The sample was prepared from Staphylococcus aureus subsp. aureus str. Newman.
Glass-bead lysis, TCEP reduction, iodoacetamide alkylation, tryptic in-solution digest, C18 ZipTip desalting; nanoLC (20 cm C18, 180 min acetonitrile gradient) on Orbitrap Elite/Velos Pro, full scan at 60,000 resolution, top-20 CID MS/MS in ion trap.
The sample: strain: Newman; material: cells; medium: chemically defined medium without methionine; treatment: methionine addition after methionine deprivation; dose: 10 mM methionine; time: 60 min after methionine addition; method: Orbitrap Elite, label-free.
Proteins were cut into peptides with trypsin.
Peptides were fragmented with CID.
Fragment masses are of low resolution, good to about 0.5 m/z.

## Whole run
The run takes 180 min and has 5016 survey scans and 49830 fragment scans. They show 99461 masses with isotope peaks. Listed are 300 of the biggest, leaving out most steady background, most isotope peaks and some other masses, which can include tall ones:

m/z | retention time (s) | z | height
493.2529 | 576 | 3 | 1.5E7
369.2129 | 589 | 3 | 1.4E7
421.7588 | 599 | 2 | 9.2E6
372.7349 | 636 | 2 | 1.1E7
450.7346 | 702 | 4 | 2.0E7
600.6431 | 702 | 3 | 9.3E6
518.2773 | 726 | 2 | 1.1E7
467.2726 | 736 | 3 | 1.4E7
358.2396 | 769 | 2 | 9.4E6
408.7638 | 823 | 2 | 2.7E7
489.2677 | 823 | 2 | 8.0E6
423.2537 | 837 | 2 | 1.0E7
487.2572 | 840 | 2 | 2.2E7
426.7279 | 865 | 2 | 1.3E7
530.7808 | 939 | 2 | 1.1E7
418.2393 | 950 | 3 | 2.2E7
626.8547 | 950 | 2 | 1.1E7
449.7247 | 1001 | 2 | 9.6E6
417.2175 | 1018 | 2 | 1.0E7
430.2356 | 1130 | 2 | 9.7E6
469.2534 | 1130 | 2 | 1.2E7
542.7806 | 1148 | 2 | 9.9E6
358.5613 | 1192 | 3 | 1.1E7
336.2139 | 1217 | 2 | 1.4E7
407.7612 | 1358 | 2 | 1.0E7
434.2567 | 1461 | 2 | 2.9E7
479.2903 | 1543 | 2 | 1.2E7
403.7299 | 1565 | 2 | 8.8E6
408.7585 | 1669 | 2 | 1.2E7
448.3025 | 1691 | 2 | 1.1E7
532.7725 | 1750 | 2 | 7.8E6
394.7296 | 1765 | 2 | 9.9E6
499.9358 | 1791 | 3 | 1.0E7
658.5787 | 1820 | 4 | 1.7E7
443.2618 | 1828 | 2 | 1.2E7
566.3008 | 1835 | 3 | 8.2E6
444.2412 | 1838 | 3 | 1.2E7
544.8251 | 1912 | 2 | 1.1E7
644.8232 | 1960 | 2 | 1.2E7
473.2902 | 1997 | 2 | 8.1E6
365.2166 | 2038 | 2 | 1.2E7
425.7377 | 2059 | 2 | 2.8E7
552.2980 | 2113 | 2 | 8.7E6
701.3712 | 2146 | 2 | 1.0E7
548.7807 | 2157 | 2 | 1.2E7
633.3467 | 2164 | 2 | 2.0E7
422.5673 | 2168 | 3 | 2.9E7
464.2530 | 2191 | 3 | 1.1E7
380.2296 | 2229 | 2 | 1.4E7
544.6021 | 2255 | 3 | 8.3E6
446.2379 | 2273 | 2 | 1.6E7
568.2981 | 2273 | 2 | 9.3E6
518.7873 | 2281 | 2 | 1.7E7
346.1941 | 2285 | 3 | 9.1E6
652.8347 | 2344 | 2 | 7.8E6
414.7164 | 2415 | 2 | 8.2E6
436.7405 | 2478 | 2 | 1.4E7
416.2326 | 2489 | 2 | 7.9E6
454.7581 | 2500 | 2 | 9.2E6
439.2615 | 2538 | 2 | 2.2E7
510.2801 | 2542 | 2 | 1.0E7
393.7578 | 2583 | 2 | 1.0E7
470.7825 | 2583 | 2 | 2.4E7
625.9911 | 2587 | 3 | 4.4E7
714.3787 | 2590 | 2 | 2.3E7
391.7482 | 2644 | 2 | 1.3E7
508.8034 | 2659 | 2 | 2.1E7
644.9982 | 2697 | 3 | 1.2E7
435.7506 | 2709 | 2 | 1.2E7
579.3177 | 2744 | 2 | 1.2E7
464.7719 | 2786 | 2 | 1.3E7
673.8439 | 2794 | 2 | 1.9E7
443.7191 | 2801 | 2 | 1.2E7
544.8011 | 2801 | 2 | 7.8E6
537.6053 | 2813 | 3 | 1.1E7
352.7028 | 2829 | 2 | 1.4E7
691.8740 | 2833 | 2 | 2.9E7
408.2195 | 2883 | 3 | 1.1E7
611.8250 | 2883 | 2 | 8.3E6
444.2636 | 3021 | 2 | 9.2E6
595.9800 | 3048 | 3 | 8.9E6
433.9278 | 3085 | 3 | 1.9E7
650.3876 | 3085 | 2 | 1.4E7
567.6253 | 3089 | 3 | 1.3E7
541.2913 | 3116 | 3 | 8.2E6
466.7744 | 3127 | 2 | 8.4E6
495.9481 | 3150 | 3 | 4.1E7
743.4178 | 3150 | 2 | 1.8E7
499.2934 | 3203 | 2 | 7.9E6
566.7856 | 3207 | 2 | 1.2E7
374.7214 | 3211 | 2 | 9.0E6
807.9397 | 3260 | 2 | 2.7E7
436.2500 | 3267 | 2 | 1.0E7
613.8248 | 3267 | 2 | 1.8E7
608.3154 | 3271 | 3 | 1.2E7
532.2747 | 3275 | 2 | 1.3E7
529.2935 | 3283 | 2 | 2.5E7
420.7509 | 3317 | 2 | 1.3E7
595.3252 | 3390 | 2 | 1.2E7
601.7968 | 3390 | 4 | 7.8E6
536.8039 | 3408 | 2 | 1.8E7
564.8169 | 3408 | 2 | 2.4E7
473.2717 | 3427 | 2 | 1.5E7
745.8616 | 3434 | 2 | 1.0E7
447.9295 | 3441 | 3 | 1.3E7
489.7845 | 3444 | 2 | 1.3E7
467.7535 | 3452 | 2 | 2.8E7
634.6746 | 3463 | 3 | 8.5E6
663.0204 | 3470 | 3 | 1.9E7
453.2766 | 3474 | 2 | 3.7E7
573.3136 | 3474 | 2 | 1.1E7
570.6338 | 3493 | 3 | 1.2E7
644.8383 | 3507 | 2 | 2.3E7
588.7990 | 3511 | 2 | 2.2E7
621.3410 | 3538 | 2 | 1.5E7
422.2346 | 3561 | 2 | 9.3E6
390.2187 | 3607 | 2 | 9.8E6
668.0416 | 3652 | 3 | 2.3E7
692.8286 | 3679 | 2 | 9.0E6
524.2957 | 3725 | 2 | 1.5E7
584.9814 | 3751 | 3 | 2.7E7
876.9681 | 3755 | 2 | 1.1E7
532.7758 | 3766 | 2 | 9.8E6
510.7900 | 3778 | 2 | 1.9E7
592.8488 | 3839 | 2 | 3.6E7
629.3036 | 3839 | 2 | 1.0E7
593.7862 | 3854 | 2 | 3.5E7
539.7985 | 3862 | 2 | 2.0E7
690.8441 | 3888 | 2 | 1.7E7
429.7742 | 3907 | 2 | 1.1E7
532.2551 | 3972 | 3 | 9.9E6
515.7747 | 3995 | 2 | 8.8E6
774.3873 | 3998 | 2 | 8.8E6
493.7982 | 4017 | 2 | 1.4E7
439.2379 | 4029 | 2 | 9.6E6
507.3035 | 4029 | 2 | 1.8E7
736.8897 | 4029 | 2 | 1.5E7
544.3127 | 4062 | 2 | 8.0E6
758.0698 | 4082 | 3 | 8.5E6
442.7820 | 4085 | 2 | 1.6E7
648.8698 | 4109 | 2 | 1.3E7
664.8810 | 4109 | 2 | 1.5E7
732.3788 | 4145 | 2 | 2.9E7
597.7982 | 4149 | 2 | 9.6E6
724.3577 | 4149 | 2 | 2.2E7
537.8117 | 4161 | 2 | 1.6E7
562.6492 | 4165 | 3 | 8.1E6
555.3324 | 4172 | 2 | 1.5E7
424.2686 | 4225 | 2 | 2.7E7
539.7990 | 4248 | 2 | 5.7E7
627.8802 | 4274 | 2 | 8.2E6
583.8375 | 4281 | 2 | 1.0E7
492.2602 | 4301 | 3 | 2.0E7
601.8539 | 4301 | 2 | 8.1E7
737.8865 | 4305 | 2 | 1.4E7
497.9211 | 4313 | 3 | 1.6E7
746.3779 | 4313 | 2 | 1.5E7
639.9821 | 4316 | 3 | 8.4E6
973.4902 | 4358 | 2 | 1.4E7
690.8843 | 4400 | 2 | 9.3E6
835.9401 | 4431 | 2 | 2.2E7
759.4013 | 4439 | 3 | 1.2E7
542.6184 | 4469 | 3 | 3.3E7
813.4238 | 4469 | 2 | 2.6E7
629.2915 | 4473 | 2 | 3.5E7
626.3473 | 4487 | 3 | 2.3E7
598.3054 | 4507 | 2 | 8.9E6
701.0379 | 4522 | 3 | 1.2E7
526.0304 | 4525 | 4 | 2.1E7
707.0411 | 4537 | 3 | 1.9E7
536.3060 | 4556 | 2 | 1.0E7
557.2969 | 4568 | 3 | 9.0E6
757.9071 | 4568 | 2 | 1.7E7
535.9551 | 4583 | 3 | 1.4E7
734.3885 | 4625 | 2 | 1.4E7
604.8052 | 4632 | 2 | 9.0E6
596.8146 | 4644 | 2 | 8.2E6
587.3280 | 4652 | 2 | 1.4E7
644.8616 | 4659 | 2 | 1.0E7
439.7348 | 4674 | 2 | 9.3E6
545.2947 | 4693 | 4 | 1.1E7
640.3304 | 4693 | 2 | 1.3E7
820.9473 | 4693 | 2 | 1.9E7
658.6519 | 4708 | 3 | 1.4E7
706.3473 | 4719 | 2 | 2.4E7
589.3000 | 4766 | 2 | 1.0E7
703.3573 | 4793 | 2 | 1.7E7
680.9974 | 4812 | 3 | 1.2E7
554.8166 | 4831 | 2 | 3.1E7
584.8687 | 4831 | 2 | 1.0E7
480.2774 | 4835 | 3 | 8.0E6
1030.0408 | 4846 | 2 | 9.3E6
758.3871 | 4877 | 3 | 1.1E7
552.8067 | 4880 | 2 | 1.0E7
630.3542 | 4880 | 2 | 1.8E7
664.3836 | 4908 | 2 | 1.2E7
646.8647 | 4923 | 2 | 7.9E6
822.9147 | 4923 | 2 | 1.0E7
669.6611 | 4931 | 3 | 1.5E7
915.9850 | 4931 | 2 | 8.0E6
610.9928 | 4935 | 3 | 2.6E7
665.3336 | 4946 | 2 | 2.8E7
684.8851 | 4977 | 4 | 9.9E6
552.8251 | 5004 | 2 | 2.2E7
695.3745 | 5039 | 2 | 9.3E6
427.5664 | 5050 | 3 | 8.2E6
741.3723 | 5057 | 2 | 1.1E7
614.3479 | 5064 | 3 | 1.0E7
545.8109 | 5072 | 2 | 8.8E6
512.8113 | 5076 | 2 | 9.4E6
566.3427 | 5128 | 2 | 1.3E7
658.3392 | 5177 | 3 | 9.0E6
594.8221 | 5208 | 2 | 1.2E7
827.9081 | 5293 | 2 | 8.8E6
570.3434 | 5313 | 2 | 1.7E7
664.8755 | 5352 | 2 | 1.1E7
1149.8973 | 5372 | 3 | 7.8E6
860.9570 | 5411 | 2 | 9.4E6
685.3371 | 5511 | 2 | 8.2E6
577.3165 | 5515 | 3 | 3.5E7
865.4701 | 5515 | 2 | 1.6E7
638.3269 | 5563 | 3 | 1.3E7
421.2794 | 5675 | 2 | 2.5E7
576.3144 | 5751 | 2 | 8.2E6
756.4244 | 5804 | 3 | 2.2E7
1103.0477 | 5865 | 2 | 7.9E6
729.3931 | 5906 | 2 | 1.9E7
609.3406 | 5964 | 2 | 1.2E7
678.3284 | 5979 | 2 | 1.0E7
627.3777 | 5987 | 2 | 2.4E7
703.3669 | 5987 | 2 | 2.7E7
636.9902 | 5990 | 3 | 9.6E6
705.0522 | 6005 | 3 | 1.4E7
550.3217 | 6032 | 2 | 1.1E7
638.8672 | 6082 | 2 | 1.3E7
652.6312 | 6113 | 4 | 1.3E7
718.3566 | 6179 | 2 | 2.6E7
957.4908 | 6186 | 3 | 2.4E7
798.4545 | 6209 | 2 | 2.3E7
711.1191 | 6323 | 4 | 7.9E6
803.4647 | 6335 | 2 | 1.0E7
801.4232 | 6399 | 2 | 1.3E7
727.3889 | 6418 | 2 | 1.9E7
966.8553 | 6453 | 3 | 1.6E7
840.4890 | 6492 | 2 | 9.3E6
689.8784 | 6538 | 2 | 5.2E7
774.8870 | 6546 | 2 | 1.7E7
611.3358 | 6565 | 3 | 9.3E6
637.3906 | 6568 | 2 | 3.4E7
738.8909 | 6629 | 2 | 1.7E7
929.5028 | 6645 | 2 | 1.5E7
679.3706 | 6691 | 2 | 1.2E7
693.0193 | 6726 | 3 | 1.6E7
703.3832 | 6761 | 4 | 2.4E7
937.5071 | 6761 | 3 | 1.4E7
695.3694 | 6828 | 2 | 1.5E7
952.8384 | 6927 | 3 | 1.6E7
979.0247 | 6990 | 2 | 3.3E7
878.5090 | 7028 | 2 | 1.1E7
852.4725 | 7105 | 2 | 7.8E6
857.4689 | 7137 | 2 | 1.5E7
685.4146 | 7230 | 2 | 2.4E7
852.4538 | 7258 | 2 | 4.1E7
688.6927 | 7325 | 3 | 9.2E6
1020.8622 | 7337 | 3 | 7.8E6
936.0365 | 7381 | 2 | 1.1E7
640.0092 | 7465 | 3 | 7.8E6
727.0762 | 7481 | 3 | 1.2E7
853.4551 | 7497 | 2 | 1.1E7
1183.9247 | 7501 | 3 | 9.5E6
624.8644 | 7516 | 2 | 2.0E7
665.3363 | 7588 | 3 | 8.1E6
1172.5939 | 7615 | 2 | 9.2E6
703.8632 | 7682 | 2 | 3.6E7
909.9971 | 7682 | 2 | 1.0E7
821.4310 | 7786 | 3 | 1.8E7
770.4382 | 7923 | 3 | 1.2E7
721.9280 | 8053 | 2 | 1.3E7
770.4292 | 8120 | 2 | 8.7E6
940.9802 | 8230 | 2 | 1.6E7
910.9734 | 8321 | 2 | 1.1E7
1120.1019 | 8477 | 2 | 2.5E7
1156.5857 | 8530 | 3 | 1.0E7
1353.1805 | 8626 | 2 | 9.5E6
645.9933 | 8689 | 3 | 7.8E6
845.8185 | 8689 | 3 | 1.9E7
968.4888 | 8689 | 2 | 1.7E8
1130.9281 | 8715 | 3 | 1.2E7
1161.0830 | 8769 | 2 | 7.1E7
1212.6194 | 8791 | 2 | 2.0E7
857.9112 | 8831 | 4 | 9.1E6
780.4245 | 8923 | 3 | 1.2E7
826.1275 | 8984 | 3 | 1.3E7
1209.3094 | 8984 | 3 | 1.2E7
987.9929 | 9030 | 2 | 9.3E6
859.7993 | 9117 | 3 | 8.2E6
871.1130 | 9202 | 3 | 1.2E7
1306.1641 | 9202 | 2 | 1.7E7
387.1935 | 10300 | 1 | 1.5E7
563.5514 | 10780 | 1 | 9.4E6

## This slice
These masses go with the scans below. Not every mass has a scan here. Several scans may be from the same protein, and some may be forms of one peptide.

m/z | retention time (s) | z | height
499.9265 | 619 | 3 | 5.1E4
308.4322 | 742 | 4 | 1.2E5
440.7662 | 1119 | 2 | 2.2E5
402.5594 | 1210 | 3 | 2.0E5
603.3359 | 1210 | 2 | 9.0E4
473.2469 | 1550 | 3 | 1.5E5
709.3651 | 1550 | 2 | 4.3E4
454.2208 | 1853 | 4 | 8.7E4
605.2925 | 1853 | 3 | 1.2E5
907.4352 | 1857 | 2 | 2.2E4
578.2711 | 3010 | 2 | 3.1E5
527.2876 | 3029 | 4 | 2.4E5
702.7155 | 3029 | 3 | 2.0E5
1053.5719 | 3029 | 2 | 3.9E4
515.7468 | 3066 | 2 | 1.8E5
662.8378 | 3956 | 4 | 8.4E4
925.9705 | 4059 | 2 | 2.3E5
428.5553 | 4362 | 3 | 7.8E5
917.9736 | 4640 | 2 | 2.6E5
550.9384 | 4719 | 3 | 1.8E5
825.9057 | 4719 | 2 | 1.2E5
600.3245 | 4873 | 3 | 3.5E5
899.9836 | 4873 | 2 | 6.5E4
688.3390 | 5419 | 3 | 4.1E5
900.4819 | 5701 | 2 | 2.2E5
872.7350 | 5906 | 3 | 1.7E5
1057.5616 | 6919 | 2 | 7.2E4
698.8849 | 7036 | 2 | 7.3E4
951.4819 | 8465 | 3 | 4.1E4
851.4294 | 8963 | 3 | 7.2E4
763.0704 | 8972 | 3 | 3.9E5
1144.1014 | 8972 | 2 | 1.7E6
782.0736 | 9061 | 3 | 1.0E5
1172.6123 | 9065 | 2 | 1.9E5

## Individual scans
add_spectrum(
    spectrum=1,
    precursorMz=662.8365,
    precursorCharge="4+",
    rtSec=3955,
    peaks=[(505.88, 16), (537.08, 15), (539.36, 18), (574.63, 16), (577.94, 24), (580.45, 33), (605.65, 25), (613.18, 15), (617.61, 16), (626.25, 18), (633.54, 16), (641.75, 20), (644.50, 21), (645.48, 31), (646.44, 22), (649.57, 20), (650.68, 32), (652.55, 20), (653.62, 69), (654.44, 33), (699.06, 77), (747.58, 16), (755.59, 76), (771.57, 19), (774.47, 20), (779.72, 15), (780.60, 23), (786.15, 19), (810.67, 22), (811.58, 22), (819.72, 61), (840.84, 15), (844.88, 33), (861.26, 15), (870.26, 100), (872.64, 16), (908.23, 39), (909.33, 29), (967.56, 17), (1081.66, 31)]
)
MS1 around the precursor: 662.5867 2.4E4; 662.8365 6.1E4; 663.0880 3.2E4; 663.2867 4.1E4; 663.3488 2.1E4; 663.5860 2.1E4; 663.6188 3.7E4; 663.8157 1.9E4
ID: YKQFQDVTQLNQGVVSDYHIHK picked at isotope +1
Confidence in the match: 0.75
Runners-up: YKQFQDVTQLN(+0.98)QGVVSDYHIHK (0.10)
Ion assignments (best match): 505.88 is b8++, 577.94 is y10++, 580.45 is y15+++, 626.25 is b10++, 641.75 is y11++, 699.06 is y12++, 747.58 is b12++, 755.59 is y13++, 819.72 is y14++, 870.26 is y15++

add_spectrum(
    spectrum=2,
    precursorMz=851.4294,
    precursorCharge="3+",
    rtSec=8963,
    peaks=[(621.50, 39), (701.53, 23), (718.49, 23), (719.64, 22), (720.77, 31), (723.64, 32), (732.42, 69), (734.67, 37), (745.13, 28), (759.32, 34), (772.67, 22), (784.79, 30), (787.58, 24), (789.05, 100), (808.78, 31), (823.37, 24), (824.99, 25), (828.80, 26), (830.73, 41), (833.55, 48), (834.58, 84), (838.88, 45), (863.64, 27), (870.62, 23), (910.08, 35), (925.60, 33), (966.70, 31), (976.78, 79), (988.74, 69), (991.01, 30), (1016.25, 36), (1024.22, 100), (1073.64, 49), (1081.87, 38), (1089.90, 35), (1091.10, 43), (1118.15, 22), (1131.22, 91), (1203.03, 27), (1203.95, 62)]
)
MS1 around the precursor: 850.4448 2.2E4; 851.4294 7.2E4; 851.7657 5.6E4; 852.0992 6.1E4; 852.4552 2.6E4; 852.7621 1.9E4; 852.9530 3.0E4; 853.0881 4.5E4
ID: (+57.02)-FSDVAGADEEKQELIEIVDFLK
Confidence in the match: 0.20
Runners-up: FSD(+57.02)VAGADEEKQELIEIVDFLK (0.15)
Ion assignments (best match): 621.50 is y5+, 732.42 is b13++, 734.67 is y6+, 789.05 is b14++, 863.64 is y7+, 910.08 is b16++, 966.70 is b17++, 976.78 is y8+, 988.74 is y17++, 1016.25 is b18++, 1024.22 is y18++, 1073.64 is b19++ or y19++, 1089.90 is y9+, 1131.22 is y20++, 1203.95 is b21++

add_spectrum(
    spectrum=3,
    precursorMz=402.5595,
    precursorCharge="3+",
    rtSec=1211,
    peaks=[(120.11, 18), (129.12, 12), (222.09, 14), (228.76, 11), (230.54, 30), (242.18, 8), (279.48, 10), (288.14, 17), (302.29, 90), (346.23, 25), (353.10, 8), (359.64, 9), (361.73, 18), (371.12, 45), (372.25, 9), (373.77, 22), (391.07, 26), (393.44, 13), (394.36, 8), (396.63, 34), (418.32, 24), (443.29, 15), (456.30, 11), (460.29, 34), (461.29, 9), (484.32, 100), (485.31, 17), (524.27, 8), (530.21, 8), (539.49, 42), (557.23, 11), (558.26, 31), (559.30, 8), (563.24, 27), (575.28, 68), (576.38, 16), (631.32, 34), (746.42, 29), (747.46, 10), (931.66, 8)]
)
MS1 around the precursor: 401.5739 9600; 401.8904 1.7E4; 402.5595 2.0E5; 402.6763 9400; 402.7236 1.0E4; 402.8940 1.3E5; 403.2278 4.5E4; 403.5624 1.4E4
ID: VRDLFDNAKK
Confidence in the match: 0.99
Ion assignments: 120.11 is imm(F), 230.54 is y4++, 279.48 is y7+++ or y5-H2O++, 288.14 is y5++, 346.23 is y3+, 361.73 is y6++, 371.12 is b3+, 372.25 is b3+ isotope, 373.77 is b6++, 396.63 is prec-H2O+++, 418.32 is y7++, 443.29 is y4-NH3+, 456.30 is a4+, 460.29 is y4+, 461.29 is y4+ isotope, 484.32 is b4+, 485.31 is b4+ isotope, 530.21 is b9++, 575.28 is y5+, 576.38 is y5+ isotope, 631.32 is b5+, 746.42 is b6+, 747.46 is b6+ isotope

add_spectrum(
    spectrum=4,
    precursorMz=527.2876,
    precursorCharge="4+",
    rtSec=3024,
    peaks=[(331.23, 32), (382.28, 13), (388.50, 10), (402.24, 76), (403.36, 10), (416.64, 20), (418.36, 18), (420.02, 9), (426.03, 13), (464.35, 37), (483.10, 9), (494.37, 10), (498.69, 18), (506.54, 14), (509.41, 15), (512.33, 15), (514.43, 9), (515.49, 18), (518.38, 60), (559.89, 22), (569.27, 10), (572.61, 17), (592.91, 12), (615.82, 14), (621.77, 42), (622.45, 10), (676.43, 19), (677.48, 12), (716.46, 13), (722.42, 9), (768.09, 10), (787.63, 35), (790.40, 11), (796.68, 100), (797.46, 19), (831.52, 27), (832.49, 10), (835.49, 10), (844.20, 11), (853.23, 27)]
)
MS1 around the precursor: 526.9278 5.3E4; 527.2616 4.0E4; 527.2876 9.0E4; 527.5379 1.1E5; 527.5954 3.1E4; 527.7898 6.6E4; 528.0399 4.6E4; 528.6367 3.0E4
ID: DKAAKPELAHTLN(+0.98)GSGLAVGR
Confidence in the match: 0.95
Ion assignments: 331.23 is y3+, 402.24 is y4+, 403.36 is y4+ isotope, 514.43 is b5+, 515.49 is y5+, 621.77 is y19+++, 716.46 is y8+, 722.42 is b7-H2O+, 768.09 is b15++, 787.63 is b16-H2O++, 796.68 is b16++, 831.52 is y9+, 832.49 is y9+ isotope, 835.49 is b8-H2O+, 853.23 is b17++

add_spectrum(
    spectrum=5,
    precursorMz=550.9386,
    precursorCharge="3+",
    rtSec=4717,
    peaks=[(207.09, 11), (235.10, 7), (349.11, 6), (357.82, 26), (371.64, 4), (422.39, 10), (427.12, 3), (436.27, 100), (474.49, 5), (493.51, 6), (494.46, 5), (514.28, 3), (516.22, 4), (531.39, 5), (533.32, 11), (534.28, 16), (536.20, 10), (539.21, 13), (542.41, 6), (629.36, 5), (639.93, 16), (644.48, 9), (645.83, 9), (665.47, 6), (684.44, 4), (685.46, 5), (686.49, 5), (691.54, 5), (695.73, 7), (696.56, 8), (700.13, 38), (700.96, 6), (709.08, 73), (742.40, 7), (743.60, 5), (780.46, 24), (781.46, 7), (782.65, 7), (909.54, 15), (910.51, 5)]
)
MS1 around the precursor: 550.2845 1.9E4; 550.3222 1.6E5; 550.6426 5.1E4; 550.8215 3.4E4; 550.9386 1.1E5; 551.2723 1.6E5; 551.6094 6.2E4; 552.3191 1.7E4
ID: SFEHQIEDEYLLK
Confidence in the match: 0.99
Ion assignments: 207.09 is a2+, 235.10 is b2+, 371.64 is b6++, 436.27 is b7++, 536.20 is y4+, 629.36 is b5+, 639.93 is b10++, 644.48 is y10++, 665.47 is y5+, 696.56 is b11++, 700.13 is y11-H2O++, 709.08 is y11++, 742.40 is b6+, 780.46 is y6+, 781.46 is y6+ isotope, 782.65 is y12++, 909.54 is y7+, 910.51 is y7+ isotope

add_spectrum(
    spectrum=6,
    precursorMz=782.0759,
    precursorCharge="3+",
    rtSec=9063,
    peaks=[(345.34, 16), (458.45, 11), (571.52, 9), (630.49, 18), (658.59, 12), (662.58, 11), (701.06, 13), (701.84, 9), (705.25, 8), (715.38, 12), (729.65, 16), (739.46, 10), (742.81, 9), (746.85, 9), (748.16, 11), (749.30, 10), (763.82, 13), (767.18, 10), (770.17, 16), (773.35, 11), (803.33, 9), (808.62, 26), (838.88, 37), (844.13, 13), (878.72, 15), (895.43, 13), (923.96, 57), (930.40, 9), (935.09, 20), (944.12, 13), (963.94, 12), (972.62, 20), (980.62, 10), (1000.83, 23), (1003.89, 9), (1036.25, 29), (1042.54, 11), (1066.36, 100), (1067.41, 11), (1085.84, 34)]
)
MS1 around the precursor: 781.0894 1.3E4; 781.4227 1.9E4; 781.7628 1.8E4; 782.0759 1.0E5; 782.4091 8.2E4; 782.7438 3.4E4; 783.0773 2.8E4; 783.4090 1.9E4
ID: unassigned

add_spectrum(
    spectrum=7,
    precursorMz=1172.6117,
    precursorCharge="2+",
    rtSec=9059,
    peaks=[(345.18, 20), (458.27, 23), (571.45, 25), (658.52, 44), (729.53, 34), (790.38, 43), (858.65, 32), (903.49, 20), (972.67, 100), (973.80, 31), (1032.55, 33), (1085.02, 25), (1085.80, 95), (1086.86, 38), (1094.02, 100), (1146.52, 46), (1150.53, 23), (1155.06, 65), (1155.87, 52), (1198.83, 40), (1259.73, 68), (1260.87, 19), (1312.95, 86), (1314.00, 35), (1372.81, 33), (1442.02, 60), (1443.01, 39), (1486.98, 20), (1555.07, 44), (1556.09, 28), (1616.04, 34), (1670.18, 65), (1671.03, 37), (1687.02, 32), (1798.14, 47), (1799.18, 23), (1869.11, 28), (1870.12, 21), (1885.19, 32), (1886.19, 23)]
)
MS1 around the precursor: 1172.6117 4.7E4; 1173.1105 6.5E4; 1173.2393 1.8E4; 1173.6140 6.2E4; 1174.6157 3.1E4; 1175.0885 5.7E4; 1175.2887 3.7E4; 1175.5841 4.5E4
ID: (+57.02)-TPGFSGADLENLLNEASLIAVR
Confidence in the match: 0.75
Ion assignments: 345.18 is y3+, 458.27 is y4+, 571.45 is y5+, 658.52 is y6+, 729.53 is y7+, 790.38 is b8+, 858.65 is y8+, 903.49 is b9+, 972.67 is y9+, 973.80 is y9+ isotope, 1032.55 is b10+, 1085.80 is y10+, 1086.86 is y10+ isotope, 1094.02 is y21++, 1146.52 is b11+, 1198.83 is y11+, 1259.73 is b12+, 1260.87 is b12+ isotope, 1312.95 is y12+, 1314.00 is y12+ isotope, 1372.81 is b13+, 1442.02 is y13+, 1443.01 is y13+ isotope, 1486.98 is b14+, 1555.07 is y14+, 1556.09 is y14+ isotope, 1616.04 is b15+, 1670.18 is y15+, 1671.03 is y15+ isotope, 1687.02 is b16+, 1798.14 is y17+, 1799.18 is y17+ isotope, 1869.11 is b18-H2O+, 1870.12 is b18-H2O+ isotope, 1885.19 is y18+, 1886.19 is y18+ isotope

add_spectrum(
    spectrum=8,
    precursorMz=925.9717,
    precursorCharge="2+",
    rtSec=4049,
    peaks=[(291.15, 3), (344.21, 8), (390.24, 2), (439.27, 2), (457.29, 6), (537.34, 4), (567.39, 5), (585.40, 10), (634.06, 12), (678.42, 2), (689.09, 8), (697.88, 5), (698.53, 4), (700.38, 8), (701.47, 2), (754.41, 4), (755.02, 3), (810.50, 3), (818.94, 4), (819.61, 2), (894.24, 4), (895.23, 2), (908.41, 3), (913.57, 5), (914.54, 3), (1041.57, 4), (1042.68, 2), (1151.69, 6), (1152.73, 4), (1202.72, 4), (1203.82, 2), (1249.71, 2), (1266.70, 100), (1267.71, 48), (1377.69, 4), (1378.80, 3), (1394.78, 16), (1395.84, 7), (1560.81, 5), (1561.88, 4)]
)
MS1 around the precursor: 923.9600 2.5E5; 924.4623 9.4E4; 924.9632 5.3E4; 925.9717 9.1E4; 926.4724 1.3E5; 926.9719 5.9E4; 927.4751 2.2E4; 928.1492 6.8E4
ID: TLEIQPQQNVYM(+15.99)VSGK
Confidence in the match: 0.99
Ion assignments: 291.15 is y3+, 344.21 is b3+, 390.24 is y4+, 439.27 is b4-H2O+, 457.29 is b4+, 537.34 is y5+, 567.39 is b5-H2O+, 585.40 is b5+, 634.06 is y11++, 689.09 is y12-H2O++, 697.88 is y12++, 700.38 is y6+, 701.47 is y6+ isotope, 754.41 is y13++, 810.50 is b7+, 818.94 is y14++, 913.57 is y8+, 914.54 is y8+ isotope, 1041.57 is y9+, 1042.68 is y9+ isotope, 1151.69 is b10+, 1152.73 is b10+ isotope, 1249.71 is y11-NH3+, 1266.70 is y11+, 1267.71 is y11+ isotope, 1377.69 is y12-NH3+, 1378.80 is y12-NH3+ isotope, 1394.78 is y12+, 1395.84 is y12+ isotope, 1560.81 is b13+, 1561.88 is b13+ isotope

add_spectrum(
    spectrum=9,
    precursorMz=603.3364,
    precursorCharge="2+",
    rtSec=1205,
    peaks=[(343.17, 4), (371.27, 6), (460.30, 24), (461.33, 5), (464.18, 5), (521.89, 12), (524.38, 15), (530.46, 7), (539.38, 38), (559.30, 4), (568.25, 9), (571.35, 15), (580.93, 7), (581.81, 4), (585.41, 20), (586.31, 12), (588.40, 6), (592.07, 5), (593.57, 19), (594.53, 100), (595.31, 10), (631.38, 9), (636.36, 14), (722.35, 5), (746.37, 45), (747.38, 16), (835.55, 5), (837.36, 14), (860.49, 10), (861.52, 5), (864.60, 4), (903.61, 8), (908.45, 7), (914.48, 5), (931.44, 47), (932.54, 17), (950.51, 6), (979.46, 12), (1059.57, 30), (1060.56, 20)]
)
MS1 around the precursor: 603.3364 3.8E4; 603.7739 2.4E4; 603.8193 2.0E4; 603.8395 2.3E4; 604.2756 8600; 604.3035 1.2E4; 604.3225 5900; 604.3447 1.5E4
The same neutral mass as scan 3, in a different charge state and at about the same time. Recurring here: that scan's b3+, b5+, b6+ and y4+.
ID: VRDLFDNAKK
Confidence in the match: 0.99
Ion assignments: 343.17 is a3+, 371.27 is b3+, 460.30 is y4+, 461.33 is y4+ isotope, 594.53 is prec-H2O++, 631.38 is b5+, 722.35 is y6+, 746.37 is b6+, 747.38 is b6+ isotope, 835.55 is y7+, 860.49 is b7+, 861.52 is b7+ isotope, 914.48 is b8-NH3+, 931.44 is b8+, 932.54 is b8+ isotope, 950.51 is y8+, 1059.57 is b9+, 1060.56 is b9+ isotope

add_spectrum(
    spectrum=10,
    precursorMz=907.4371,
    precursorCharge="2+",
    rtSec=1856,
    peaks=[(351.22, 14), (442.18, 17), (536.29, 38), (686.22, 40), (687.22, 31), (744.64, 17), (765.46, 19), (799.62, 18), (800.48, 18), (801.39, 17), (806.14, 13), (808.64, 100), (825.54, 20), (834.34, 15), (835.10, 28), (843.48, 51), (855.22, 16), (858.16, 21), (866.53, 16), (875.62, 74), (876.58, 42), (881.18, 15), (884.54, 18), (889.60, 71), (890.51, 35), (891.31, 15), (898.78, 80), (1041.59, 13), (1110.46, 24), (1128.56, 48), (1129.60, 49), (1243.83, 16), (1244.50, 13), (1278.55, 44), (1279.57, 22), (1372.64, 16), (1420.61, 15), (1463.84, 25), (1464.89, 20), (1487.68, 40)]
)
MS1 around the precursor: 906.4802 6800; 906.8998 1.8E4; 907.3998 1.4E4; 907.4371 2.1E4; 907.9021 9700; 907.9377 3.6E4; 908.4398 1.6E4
ID: VVKDEDSEFNDGKFGK
Confidence in the match: 0.99
Ion assignments: 351.22 is y3+, 442.18 is b4+, 536.29 is y5+, 686.22 is b6+, 744.64 is y13++, 765.46 is y7+, 799.62 is y14-H2O++, 806.14 is b14++, 808.64 is y14++, 834.34 is b15++, 858.16 is y15++, 884.54 is b8-H2O+, 898.78 is prec-H2O++, 1041.59 is y9+, 1110.46 is y10-H2O+, 1128.56 is y10+, 1243.83 is y11+, 1278.55 is b11+, 1279.57 is b11+ isotope, 1372.64 is y12+, 1463.84 is b13+, 1464.89 is b13+ isotope, 1487.68 is y13+

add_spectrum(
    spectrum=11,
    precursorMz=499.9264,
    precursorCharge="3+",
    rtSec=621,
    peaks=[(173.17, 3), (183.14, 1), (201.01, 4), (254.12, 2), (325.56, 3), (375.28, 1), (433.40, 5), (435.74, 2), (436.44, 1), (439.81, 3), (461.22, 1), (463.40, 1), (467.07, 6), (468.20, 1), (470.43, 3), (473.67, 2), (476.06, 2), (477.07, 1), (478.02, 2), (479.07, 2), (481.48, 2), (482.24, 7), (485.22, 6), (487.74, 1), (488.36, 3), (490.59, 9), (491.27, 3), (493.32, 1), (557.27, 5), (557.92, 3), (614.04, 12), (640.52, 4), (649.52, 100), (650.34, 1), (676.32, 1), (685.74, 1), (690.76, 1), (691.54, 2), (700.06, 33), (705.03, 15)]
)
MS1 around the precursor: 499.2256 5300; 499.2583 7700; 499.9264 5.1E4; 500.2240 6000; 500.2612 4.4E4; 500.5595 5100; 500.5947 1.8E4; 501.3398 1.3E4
ID: VTALNEHASKDNAK
Confidence in the match: 0.99
Ion assignments: 173.17 is a2+, 435.74 is y8++, 482.24 is b5-NH3+, 614.04 is y11++, 649.52 is y12++, 700.06 is y13++

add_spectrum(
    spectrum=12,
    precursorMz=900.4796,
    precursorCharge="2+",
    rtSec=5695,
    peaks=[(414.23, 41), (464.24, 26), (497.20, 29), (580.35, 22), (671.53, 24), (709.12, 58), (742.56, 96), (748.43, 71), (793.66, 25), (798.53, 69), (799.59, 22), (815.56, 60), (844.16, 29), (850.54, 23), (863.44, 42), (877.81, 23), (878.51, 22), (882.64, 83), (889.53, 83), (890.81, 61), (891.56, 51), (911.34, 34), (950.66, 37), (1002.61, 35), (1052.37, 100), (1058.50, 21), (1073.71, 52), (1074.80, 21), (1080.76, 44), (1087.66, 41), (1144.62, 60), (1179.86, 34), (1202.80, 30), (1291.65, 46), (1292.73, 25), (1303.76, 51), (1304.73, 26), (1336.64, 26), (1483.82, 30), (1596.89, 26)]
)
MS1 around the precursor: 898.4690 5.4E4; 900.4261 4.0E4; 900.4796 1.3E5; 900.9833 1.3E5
ID: LGPLQFGHSN(+0.98)GQVFLGK
Confidence in the match: 0.99
Ion assignments: 464.24 is y4+, 742.56 is b14++, 748.43 is y7+, 815.56 is y15++, 844.16 is y16++, 850.54 is b8+, 863.44 is y8+, 891.56 is prec-H2O++, 950.66 is y9+, 1052.37 is b10+, 1087.66 is y10+, 1144.62 is y11+, 1291.65 is y12+, 1292.73 is y12+ isotope, 1336.64 is b13+, 1483.82 is b14+, 1596.89 is b15+

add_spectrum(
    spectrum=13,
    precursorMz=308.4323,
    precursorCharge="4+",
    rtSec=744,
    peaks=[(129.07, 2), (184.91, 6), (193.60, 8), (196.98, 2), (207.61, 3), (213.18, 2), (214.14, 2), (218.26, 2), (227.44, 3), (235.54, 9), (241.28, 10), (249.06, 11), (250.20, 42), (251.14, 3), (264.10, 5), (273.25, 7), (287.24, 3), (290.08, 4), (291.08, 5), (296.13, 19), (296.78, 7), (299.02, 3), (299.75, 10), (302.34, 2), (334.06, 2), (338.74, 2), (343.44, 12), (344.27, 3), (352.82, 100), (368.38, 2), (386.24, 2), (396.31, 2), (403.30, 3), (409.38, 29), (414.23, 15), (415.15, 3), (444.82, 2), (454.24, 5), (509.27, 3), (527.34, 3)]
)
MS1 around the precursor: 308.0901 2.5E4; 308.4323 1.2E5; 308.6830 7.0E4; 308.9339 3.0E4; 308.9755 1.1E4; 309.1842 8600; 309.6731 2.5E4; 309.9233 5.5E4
ID: GREAILHVHAK
Confidence in the match: 0.99
Ion assignments: 235.54 is y6+++, 296.13 is y5++, 343.44 is b3+, 352.82 is y6++, 396.31 is b4-H2O+, 409.38 is y7++, 414.23 is b4+, 415.15 is b4+ isotope, 454.24 is y4+, 527.34 is b5+

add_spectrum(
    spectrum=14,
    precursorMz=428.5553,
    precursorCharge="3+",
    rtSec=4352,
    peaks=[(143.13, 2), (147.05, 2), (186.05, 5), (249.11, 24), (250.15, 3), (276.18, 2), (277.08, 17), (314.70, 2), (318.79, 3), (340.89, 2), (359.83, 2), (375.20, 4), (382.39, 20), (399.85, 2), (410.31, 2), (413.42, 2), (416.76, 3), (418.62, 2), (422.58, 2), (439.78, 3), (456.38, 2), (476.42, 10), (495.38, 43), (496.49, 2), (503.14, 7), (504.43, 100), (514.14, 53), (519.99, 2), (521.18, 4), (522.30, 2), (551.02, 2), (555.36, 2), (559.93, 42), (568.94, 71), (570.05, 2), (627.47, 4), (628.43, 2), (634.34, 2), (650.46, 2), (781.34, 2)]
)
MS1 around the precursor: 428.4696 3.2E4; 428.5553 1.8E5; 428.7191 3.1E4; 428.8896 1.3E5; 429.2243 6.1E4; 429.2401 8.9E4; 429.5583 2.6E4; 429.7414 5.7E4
ID: FEEDLFKVEK
Confidence in the match: 0.99
Ion assignments: 249.11 is a2+, 277.08 is b2+, 375.20 is y3+, 382.39 is y6++ or b6-H2O++, 422.58 is prec-H2O+++, 439.78 is y7++, 495.38 is y8-H2O++, 503.14 is b4-H2O+, 504.43 is y8++, 521.18 is b4+, 522.30 is b4+ isotope, 559.93 is y9-H2O++, 568.94 is y9++, 634.34 is b5+, 650.46 is y5+, 781.34 is b6+

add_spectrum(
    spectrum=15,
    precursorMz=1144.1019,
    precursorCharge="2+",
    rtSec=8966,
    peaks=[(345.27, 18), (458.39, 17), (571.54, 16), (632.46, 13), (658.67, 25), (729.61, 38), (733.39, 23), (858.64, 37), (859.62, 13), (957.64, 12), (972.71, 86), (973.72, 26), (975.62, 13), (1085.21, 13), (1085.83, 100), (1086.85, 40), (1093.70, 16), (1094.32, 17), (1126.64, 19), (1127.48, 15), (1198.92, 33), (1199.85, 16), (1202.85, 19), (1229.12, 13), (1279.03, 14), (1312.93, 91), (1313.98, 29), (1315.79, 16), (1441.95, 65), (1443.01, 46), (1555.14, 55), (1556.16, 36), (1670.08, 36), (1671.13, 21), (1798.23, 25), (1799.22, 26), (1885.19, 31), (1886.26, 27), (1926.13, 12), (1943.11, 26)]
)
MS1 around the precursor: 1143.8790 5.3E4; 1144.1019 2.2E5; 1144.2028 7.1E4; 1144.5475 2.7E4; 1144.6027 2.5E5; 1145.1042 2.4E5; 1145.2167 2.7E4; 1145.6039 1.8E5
ID: TPGFSGADLENLLNEASLIAVR
Confidence in the match: 0.99
Ion assignments: 345.27 is y3+, 458.39 is y4+, 571.54 is y5+, 658.67 is y6+, 729.61 is y7+, 733.39 is b8+, 858.64 is y8+, 859.62 is y8+ isotope, 957.64 is b10-H2O+, 972.71 is y9+, 973.72 is y9+ isotope, 975.62 is b10+, 1085.83 is y10+, 1086.85 is y10+ isotope, 1093.70 is y21++, 1198.92 is y11+, 1199.85 is y11+ isotope, 1202.85 is b12+, 1312.93 is y12+, 1313.98 is y12+ isotope, 1315.79 is b13+, 1441.95 is y13+, 1443.01 is y13+ isotope, 1555.14 is y14+, 1556.16 is y14+ isotope, 1670.08 is y15+, 1671.13 is y15+ isotope, 1798.23 is y17+, 1799.22 is y17+ isotope, 1885.19 is y18+, 1886.26 is y18+ isotope, 1926.13 is b19-NH3+, 1943.11 is b19+

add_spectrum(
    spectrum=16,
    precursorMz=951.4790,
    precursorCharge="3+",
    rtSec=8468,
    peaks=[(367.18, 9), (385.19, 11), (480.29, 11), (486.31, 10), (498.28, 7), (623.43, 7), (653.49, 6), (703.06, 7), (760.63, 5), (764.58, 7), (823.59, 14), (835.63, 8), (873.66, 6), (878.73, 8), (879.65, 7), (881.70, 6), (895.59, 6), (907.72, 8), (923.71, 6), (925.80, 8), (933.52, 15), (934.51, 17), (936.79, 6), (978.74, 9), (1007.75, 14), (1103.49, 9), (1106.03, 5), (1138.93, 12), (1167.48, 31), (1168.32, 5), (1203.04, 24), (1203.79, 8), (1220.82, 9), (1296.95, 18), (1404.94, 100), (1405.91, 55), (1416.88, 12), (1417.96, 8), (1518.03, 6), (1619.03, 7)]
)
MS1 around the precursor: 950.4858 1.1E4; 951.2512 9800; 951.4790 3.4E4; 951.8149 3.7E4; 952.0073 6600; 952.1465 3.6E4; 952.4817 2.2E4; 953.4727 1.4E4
ID: FSDVAGADEEKQELIEIVDFLKDNK
Confidence in the match: 0.90
Ion assignments: 486.31 is y4-H2O+, 760.63 is b14++, 764.58 is y6+, 881.70 is b16++, 907.72 is y15-H2O++, 978.74 is y8+, 1103.49 is y18++, 1138.93 is y19++, 1167.48 is y20++, 1203.04 is y21++, 1203.79 is y10-NH3+, 1220.82 is y10+, 1296.95 is b23++

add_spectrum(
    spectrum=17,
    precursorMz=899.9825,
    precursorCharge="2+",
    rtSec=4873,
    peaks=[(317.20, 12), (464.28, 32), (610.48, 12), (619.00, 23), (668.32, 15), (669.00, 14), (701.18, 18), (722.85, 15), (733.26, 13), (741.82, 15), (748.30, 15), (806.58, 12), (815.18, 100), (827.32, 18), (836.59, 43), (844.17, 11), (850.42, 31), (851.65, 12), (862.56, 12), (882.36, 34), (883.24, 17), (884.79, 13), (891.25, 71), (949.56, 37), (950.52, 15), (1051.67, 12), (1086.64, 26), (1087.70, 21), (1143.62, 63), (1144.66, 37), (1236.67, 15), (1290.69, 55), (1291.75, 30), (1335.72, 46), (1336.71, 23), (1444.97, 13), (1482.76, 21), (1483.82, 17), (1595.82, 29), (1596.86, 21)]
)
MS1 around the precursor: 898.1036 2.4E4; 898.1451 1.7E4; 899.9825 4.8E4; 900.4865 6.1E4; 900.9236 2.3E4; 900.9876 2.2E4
Relative to scan 12, this peptide measures about 0.99 Da lighter. Recurring here: scan 12's b8+, y4+ and y15++.
ID: LGPLQFGHSNGQVFLGK
Confidence in the match: 0.99
Ion assignments: 317.20 is y3+, 464.28 is y4+, 619.00 is b12++, 668.32 is b13++, 741.82 is b14++, 815.18 is y15++, 850.42 is b8+, 862.56 is y8+, 891.25 is prec-H2O++, 949.56 is y9+, 950.52 is y9+ isotope, 1051.67 is b10+, 1086.64 is y10+, 1087.70 is y10+ isotope, 1143.62 is y11+, 1144.66 is y11+ isotope, 1236.67 is b12+, 1290.69 is y12+, 1291.75 is y12+ isotope, 1335.72 is b13+, 1336.71 is b13+ isotope, 1482.76 is b14+, 1483.82 is b14+ isotope, 1595.82 is b15+, 1596.86 is b15+ isotope

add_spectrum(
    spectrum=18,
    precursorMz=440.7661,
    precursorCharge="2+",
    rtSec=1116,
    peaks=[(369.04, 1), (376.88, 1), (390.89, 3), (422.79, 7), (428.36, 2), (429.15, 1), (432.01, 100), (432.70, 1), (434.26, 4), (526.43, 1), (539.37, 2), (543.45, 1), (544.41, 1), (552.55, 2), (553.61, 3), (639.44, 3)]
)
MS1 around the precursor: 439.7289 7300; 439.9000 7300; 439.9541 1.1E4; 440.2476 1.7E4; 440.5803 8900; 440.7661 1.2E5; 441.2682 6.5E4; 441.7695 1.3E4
ID: QILLEHK
Confidence in the match: 0.98
Ion assignments: 432.01 is prec-H2O++, 639.44 is y5+

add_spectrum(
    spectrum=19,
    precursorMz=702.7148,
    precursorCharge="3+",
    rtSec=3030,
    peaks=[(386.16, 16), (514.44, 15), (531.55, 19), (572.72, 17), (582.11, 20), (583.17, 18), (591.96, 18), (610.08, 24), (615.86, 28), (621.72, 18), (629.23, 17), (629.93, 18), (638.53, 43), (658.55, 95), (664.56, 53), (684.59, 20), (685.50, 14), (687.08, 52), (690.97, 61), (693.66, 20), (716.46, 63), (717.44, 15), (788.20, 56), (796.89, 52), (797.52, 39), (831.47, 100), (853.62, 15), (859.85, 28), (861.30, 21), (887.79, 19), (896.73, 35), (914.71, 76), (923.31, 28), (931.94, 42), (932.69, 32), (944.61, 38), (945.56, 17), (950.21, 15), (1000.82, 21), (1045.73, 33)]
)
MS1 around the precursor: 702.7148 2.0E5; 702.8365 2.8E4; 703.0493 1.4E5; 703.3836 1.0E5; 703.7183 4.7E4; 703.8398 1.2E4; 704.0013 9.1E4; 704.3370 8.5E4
Same neutral mass as scan 4, at another charge and at about the same time. The peaks in common include scan 4's b5+, y8+ and y9+.
ID: DKAAKPELAHTLN(+0.98)GSGLAVGR
Confidence in the match: 0.95
Ion assignments: 386.16 is b4+, 514.44 is b5+, 531.55 is b10++ or b16+++, 582.11 is b11++, 591.96 is y12++, 638.53 is b12++, 664.56 is y20+++, 687.08 is b13-H2O++, 716.46 is y8+, 717.44 is y8+ isotope, 796.89 is y16++ or b16++, 831.47 is y9+, 853.62 is b8+, 861.30 is y17++, 896.73 is y18++, 931.94 is y19++, 944.61 is y10+, 945.56 is y10+ isotope, 1045.73 is y11+

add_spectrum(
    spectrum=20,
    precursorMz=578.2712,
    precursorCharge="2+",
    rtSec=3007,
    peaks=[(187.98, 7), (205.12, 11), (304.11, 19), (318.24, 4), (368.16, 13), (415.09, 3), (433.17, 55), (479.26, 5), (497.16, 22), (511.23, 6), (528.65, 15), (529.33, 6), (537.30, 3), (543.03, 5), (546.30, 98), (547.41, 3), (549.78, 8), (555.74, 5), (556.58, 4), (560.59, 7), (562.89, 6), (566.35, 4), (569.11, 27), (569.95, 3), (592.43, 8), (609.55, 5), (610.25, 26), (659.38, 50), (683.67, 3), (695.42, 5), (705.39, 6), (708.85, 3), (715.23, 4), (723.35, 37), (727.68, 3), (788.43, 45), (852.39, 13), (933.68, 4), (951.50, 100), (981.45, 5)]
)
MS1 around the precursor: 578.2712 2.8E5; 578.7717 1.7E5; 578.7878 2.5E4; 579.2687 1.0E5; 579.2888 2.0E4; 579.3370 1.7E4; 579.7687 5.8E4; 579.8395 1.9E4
ID: GM(+15.99)YEIIEER
Confidence in the match: 0.99
Ion assignments: 205.12 is b2+, 304.11 is y2+, 368.16 is b3+, 433.17 is y3+, 479.26 is b4-H2O+, 497.16 is b4+, 529.33 is y4-NH3+, 546.30 is y4+, 547.41 is y4+ isotope, 549.78 is y8++, 569.11 is prec-H2O++, 610.25 is b5+, 659.38 is y5+, 695.42 is a6+, 705.39 is b6-H2O+, 723.35 is b6+, 788.43 is y6+, 852.39 is b7+, 951.50 is y7+, 981.45 is b8+

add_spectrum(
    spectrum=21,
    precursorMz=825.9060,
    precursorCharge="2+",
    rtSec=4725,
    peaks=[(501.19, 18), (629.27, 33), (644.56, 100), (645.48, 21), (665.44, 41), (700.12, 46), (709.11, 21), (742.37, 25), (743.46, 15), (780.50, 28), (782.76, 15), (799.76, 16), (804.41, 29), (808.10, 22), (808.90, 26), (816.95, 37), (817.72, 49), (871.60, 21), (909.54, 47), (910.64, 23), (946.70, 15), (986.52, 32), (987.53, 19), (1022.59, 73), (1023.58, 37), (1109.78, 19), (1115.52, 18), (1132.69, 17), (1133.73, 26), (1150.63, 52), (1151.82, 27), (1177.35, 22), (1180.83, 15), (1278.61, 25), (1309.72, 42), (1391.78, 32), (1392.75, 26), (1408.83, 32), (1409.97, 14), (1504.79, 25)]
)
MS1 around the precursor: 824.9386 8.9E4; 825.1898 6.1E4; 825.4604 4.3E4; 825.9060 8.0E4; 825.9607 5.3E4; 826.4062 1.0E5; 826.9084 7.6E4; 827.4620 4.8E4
Same neutral mass as scan 5, at another charge and at about the same time. The peaks in common include that scan's b5+, b6+, y5+, y6+, y7+, y10++, y11++ and y12++.
ID: SFEHQIEDEYLLK
Confidence in the match: 0.99
Ion assignments: 501.19 is b4+, 629.27 is b5+, 644.56 is y10++, 665.44 is y5+, 709.11 is y11++, 742.37 is b6+, 743.46 is b6+ isotope, 780.50 is y6+, 782.76 is y12++, 816.95 is prec-H2O++, 871.60 is b7+, 909.54 is y7+, 910.64 is y7+ isotope, 986.52 is b8+, 987.53 is b8+ isotope, 1022.59 is y8+, 1023.58 is y8+ isotope, 1115.52 is b9+, 1132.69 is y9-H2O+, 1133.73 is y9-NH3+, 1150.63 is y9+, 1151.82 is y9+ isotope, 1278.61 is b10+, 1391.78 is b11+, 1392.75 is b11+ isotope, 1504.79 is b12+

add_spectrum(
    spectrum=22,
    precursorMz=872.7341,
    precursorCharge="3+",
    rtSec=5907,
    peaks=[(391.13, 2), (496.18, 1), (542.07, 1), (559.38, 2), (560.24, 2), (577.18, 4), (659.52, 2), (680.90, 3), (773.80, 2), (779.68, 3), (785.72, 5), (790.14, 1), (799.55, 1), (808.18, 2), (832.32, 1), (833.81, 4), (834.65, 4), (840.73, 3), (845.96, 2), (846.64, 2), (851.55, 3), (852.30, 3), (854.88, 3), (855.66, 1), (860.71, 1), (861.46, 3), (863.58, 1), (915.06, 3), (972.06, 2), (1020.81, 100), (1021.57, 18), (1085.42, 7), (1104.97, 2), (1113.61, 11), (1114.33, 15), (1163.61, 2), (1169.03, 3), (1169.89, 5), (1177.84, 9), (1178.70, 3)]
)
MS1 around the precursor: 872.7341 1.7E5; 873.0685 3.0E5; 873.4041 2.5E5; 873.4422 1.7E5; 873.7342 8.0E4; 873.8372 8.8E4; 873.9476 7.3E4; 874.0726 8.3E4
ID: DM(+15.99)QGEPNYSSQIAYEIDKEVQR
Confidence in the match: 0.90
Ion assignments: 560.24 is b5-NH3+, 577.18 is b5+, 680.90 is y17+++, 785.72 is y20+++, 834.65 is y21+++, 915.06 is y15++, 1020.81 is y17++, 1085.42 is y18++, 1113.61 is y19++, 1177.84 is y20++

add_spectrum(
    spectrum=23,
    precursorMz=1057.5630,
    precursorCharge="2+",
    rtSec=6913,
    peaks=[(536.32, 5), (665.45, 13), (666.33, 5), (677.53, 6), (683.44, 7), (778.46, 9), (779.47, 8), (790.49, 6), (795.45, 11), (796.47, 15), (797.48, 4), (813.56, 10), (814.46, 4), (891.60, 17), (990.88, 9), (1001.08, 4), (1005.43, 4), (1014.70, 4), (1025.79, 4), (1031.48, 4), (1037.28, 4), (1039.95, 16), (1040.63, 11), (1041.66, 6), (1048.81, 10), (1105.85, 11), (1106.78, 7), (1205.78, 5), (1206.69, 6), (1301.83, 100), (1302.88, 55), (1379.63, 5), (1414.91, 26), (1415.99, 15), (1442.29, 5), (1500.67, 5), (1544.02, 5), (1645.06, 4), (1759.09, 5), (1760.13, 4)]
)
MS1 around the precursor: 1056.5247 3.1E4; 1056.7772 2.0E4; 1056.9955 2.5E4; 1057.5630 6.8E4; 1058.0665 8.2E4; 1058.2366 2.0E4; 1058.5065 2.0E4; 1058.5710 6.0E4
ID: QNINTELPVDVTIC(+57.02)SGLIK
Confidence in the match: 0.99
Ion assignments: 677.53 is y6+, 683.44 is b6-NH3+, 790.49 is y7+, 795.45 is b7-H2O+, 796.47 is b7-NH3+, 797.48 is b7-NH3+ isotope, 813.56 is b7+, 814.46 is b7+ isotope, 891.60 is y8+, 990.88 is y9+, 1048.81 is prec-H2O++, 1105.85 is y10+, 1205.78 is b11-H2O+, 1206.69 is b11-NH3+, 1301.83 is y12+, 1302.88 is y12+ isotope, 1414.91 is y13+, 1415.99 is y13+ isotope, 1544.02 is y14+, 1645.06 is y15+, 1759.09 is y16+, 1760.13 is y16+ isotope

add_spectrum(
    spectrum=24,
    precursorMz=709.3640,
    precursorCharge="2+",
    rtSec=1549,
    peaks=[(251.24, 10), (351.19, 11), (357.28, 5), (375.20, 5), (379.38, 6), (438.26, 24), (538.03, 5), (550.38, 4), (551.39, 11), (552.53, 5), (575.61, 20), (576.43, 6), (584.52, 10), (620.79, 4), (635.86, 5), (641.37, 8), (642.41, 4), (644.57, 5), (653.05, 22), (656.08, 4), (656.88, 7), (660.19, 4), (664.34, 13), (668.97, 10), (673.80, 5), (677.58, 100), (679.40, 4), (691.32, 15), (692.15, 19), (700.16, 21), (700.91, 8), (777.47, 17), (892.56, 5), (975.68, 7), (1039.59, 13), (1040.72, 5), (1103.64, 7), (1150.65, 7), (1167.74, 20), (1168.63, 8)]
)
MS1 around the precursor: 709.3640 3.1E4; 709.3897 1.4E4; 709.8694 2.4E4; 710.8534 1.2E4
ID: LHQFDKVEM(+15.99)VR
Confidence in the match: 0.99
Ion assignments: 251.24 is b2+, 351.19 is a3+, 379.38 is b3+, 550.38 is y4+, 584.52 is y9++, 641.37 is b5+, 642.41 is b5+ isotope, 653.05 is y10++, 777.47 is y6+, 892.56 is y7+, 1039.59 is y8+, 1040.72 is y8+ isotope, 1150.65 is y9-NH3+, 1167.74 is y9+, 1168.63 is y9+ isotope

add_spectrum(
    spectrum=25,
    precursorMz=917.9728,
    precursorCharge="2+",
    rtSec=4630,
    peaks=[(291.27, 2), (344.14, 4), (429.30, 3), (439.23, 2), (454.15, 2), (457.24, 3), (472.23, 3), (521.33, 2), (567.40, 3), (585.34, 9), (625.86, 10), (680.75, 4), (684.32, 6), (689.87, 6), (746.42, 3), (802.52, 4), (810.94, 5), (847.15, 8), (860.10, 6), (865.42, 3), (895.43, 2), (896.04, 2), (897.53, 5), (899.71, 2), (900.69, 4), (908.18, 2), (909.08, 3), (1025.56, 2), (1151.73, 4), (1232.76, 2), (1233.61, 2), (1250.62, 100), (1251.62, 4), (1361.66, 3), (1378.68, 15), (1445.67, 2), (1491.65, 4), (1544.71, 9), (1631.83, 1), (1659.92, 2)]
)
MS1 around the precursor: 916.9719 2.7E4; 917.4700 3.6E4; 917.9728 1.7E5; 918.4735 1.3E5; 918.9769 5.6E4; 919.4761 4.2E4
Compared with scan 8, the neutral mass is about 16.00 Da lighter. The peaks in common include scan 8's b3+, b4+, b5+, b10+ and y3+. Shifted by that mass: scan 8's b13+ to 1544.71, y5+ to 521.33, y6+ to 684.32, y8+ to 897.53, y9+ to 1025.56.
ID: TLEIQPQQNVYMVSGK
Confidence in the match: 0.99
Ion assignments: 291.27 is y3+, 344.14 is b3+, 429.30 is a4+, 439.23 is b4-H2O+, 457.24 is b4+, 521.33 is y5+, 567.40 is b5-H2O+, 585.34 is b5+, 625.86 is y11++, 684.32 is y6+, 689.87 is y12++, 746.42 is y13++, 810.94 is y14++, 897.53 is y8+, 909.08 is prec-H2O++, 1025.56 is y9+, 1151.73 is b10+, 1233.61 is y11-NH3+, 1250.62 is y11+, 1251.62 is y11+ isotope, 1361.66 is y12-NH3+, 1378.68 is y12+, 1445.67 is b12+, 1491.65 is y13+, 1544.71 is b13+, 1631.83 is b14+

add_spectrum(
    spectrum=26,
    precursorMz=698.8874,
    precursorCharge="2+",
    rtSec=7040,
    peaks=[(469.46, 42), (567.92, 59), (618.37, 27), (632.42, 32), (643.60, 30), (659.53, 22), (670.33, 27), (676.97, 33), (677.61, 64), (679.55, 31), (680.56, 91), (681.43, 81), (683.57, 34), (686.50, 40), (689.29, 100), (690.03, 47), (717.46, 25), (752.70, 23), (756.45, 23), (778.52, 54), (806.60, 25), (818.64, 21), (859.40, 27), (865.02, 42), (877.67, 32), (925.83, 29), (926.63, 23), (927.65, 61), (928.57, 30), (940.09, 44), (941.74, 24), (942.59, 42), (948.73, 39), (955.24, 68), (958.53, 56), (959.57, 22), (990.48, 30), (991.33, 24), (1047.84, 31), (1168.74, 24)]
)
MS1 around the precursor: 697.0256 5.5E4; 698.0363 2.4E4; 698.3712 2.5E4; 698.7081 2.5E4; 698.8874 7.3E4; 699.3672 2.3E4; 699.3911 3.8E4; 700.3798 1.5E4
ID: GGNLKPLEQRER
Confidence in the match: 0.50
Ion assignments: 469.46 is b9++, 670.33 is y11++, 680.56 is b7+, 690.03 is prec-H2O++, 717.46 is y5+, 927.65 is y7+, 928.57 is y7+ isotope, 1168.74 is y9+

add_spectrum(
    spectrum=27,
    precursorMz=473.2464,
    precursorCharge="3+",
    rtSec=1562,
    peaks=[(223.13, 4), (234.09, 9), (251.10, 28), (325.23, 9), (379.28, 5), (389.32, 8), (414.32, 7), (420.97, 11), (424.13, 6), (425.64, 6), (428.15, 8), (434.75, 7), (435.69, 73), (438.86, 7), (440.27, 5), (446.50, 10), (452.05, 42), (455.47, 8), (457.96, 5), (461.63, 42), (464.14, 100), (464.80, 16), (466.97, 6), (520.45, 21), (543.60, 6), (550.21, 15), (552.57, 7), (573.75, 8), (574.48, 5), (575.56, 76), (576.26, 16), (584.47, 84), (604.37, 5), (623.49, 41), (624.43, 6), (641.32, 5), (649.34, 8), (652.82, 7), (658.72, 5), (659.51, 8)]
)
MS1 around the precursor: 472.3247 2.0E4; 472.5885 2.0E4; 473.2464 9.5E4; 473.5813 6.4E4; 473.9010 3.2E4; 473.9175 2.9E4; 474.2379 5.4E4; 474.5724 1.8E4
Same neutral mass as scan 24, in a different charge state and at about the same time. The peaks in common include that scan's b2+, b3+, b5+, y4+, y9++ and y10++.
ID: LHQFDKVEM(+15.99)VR
Confidence in the match: 0.99
Ion assignments: 223.13 is a2+, 251.10 is b2+, 325.23 is y5++, 379.28 is b3+, 389.32 is y6++, 420.97 is y3+, 434.75 is b7++, 435.69 is y10+++, 446.50 is y7++, 520.45 is y8++, 550.21 is y4+, 584.47 is y9++, 641.32 is b5+, 649.34 is y5+, 652.82 is y10++

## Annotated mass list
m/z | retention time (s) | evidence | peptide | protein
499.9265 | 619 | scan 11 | VTALNEHASKDNAK | rqcP
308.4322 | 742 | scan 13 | GREAILHVHAK | ftsH
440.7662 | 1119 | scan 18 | QILLEHK | ftsH
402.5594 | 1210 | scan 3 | VRDLFDNAKK | ftsH
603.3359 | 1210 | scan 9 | VRDLFDNAKK | ftsH
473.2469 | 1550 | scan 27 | LHQFDKVEM(+15.99)VR | serS
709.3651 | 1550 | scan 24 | LHQFDKVEM(+15.99)VR | serS
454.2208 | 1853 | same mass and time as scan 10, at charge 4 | VVKDEDSEFNDGKFGK | ftsH
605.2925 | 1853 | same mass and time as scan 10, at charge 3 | VVKDEDSEFNDGKFGK | ftsH
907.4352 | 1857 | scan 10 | VVKDEDSEFNDGKFGK | ftsH
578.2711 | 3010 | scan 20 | GM(+15.99)YEIIEER | rqcP
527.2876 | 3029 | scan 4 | DKAAKPELAHTLN(+0.98)GSGLAVGR | serS
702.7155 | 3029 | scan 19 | DKAAKPELAHTLN(+0.98)GSGLAVGR | serS
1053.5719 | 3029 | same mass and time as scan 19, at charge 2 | DKAAKPELAHTLN(+0.98)GSGLAVGR | serS
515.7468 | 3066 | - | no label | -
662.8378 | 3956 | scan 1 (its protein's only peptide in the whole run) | YKQFQDVTQLNQGVVSDYHIHK picked at isotope +1 (uncertain) | Deoxynucleoside kinase (A0A0H3KB53) (rests on one peptide)
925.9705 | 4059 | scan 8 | TLEIQPQQNVYM(+15.99)VSGK | ftsH
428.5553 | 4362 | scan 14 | FEEDLFKVEK | serS
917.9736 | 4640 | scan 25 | TLEIQPQQNVYMVSGK | ftsH
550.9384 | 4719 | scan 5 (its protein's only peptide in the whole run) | SFEHQIEDEYLLK | Deoxynucleoside kinase (A0A0H3KB53) (rests on one peptide)
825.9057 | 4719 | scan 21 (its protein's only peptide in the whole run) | SFEHQIEDEYLLK | Deoxynucleoside kinase (A0A0H3KB53) (rests on one peptide)
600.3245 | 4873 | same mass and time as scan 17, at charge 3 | LGPLQFGHSNGQVFLGK | ftsH
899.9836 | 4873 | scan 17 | LGPLQFGHSNGQVFLGK | ftsH
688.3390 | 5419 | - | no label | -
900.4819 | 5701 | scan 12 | LGPLQFGHSN(+0.98)GQVFLGK | ftsH
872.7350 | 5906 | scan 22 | DM(+15.99)QGEPNYSSQIAYEIDKEVQR | ftsH
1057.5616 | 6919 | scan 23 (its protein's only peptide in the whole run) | QNINTELPVDVTIC(+57.02)SGLIK | Ribosomal RNA small subunit methyltransferase E (A0A0H3K8T5) (rests on one peptide)
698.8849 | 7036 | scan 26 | GGNLKPLEQRER (only a guess) | Serine protease (A0AA40JNH9), if the peptide is right
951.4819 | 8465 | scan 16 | FSDVAGADEEKQELIEIVDFLKDNK | ftsH
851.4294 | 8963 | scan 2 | (+57.02)-FSDVAGADEEKQELIEIVDFLK (only a guess) | ftsH, if the peptide is right
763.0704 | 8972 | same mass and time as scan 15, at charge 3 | TPGFSGADLENLLNEASLIAVR | ftsH
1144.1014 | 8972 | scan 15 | TPGFSGADLENLLNEASLIAVR | ftsH
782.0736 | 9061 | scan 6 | no label | -
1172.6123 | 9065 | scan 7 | (+57.02)-TPGFSGADLENLLNEASLIAVR (uncertain) | ftsH, if the peptide is right

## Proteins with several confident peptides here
- Scans 1, 5 and 21: 2 peptides of Deoxynucleoside kinase (NWMN_0519, A0A0H3KB53). These scans cover residues 80-101 and 155-167 of its 220 residues.
- Scans 3, 8, 9, 10, 12, 13, 15, 16, 17, 18, 22 and 25: 9 peptides of ATP-dependent zinc metalloprotease FtsH (ftsH, A0A0H3KEJ6). These scans cover residues 51-66, 164-188, 246-255, 339-349, 366-387, 524-562, 573-579 and 619-634 of its 697 residues. Scans 2 and 7 may belong here too.
- Scans 4, 14, 19, 24 and 27: 3 peptides of Serine--tRNA ligase (serS, A6QD48). These scans cover residues 214-223, 278-288 and 371-391 of its 428 residues.
- Scans 11 and 20: 2 peptides of RQC P-site tRNA stabilizing factor (rqcP, A0A2I7Y882). These scans cover residues 60-82 of its 87 residues.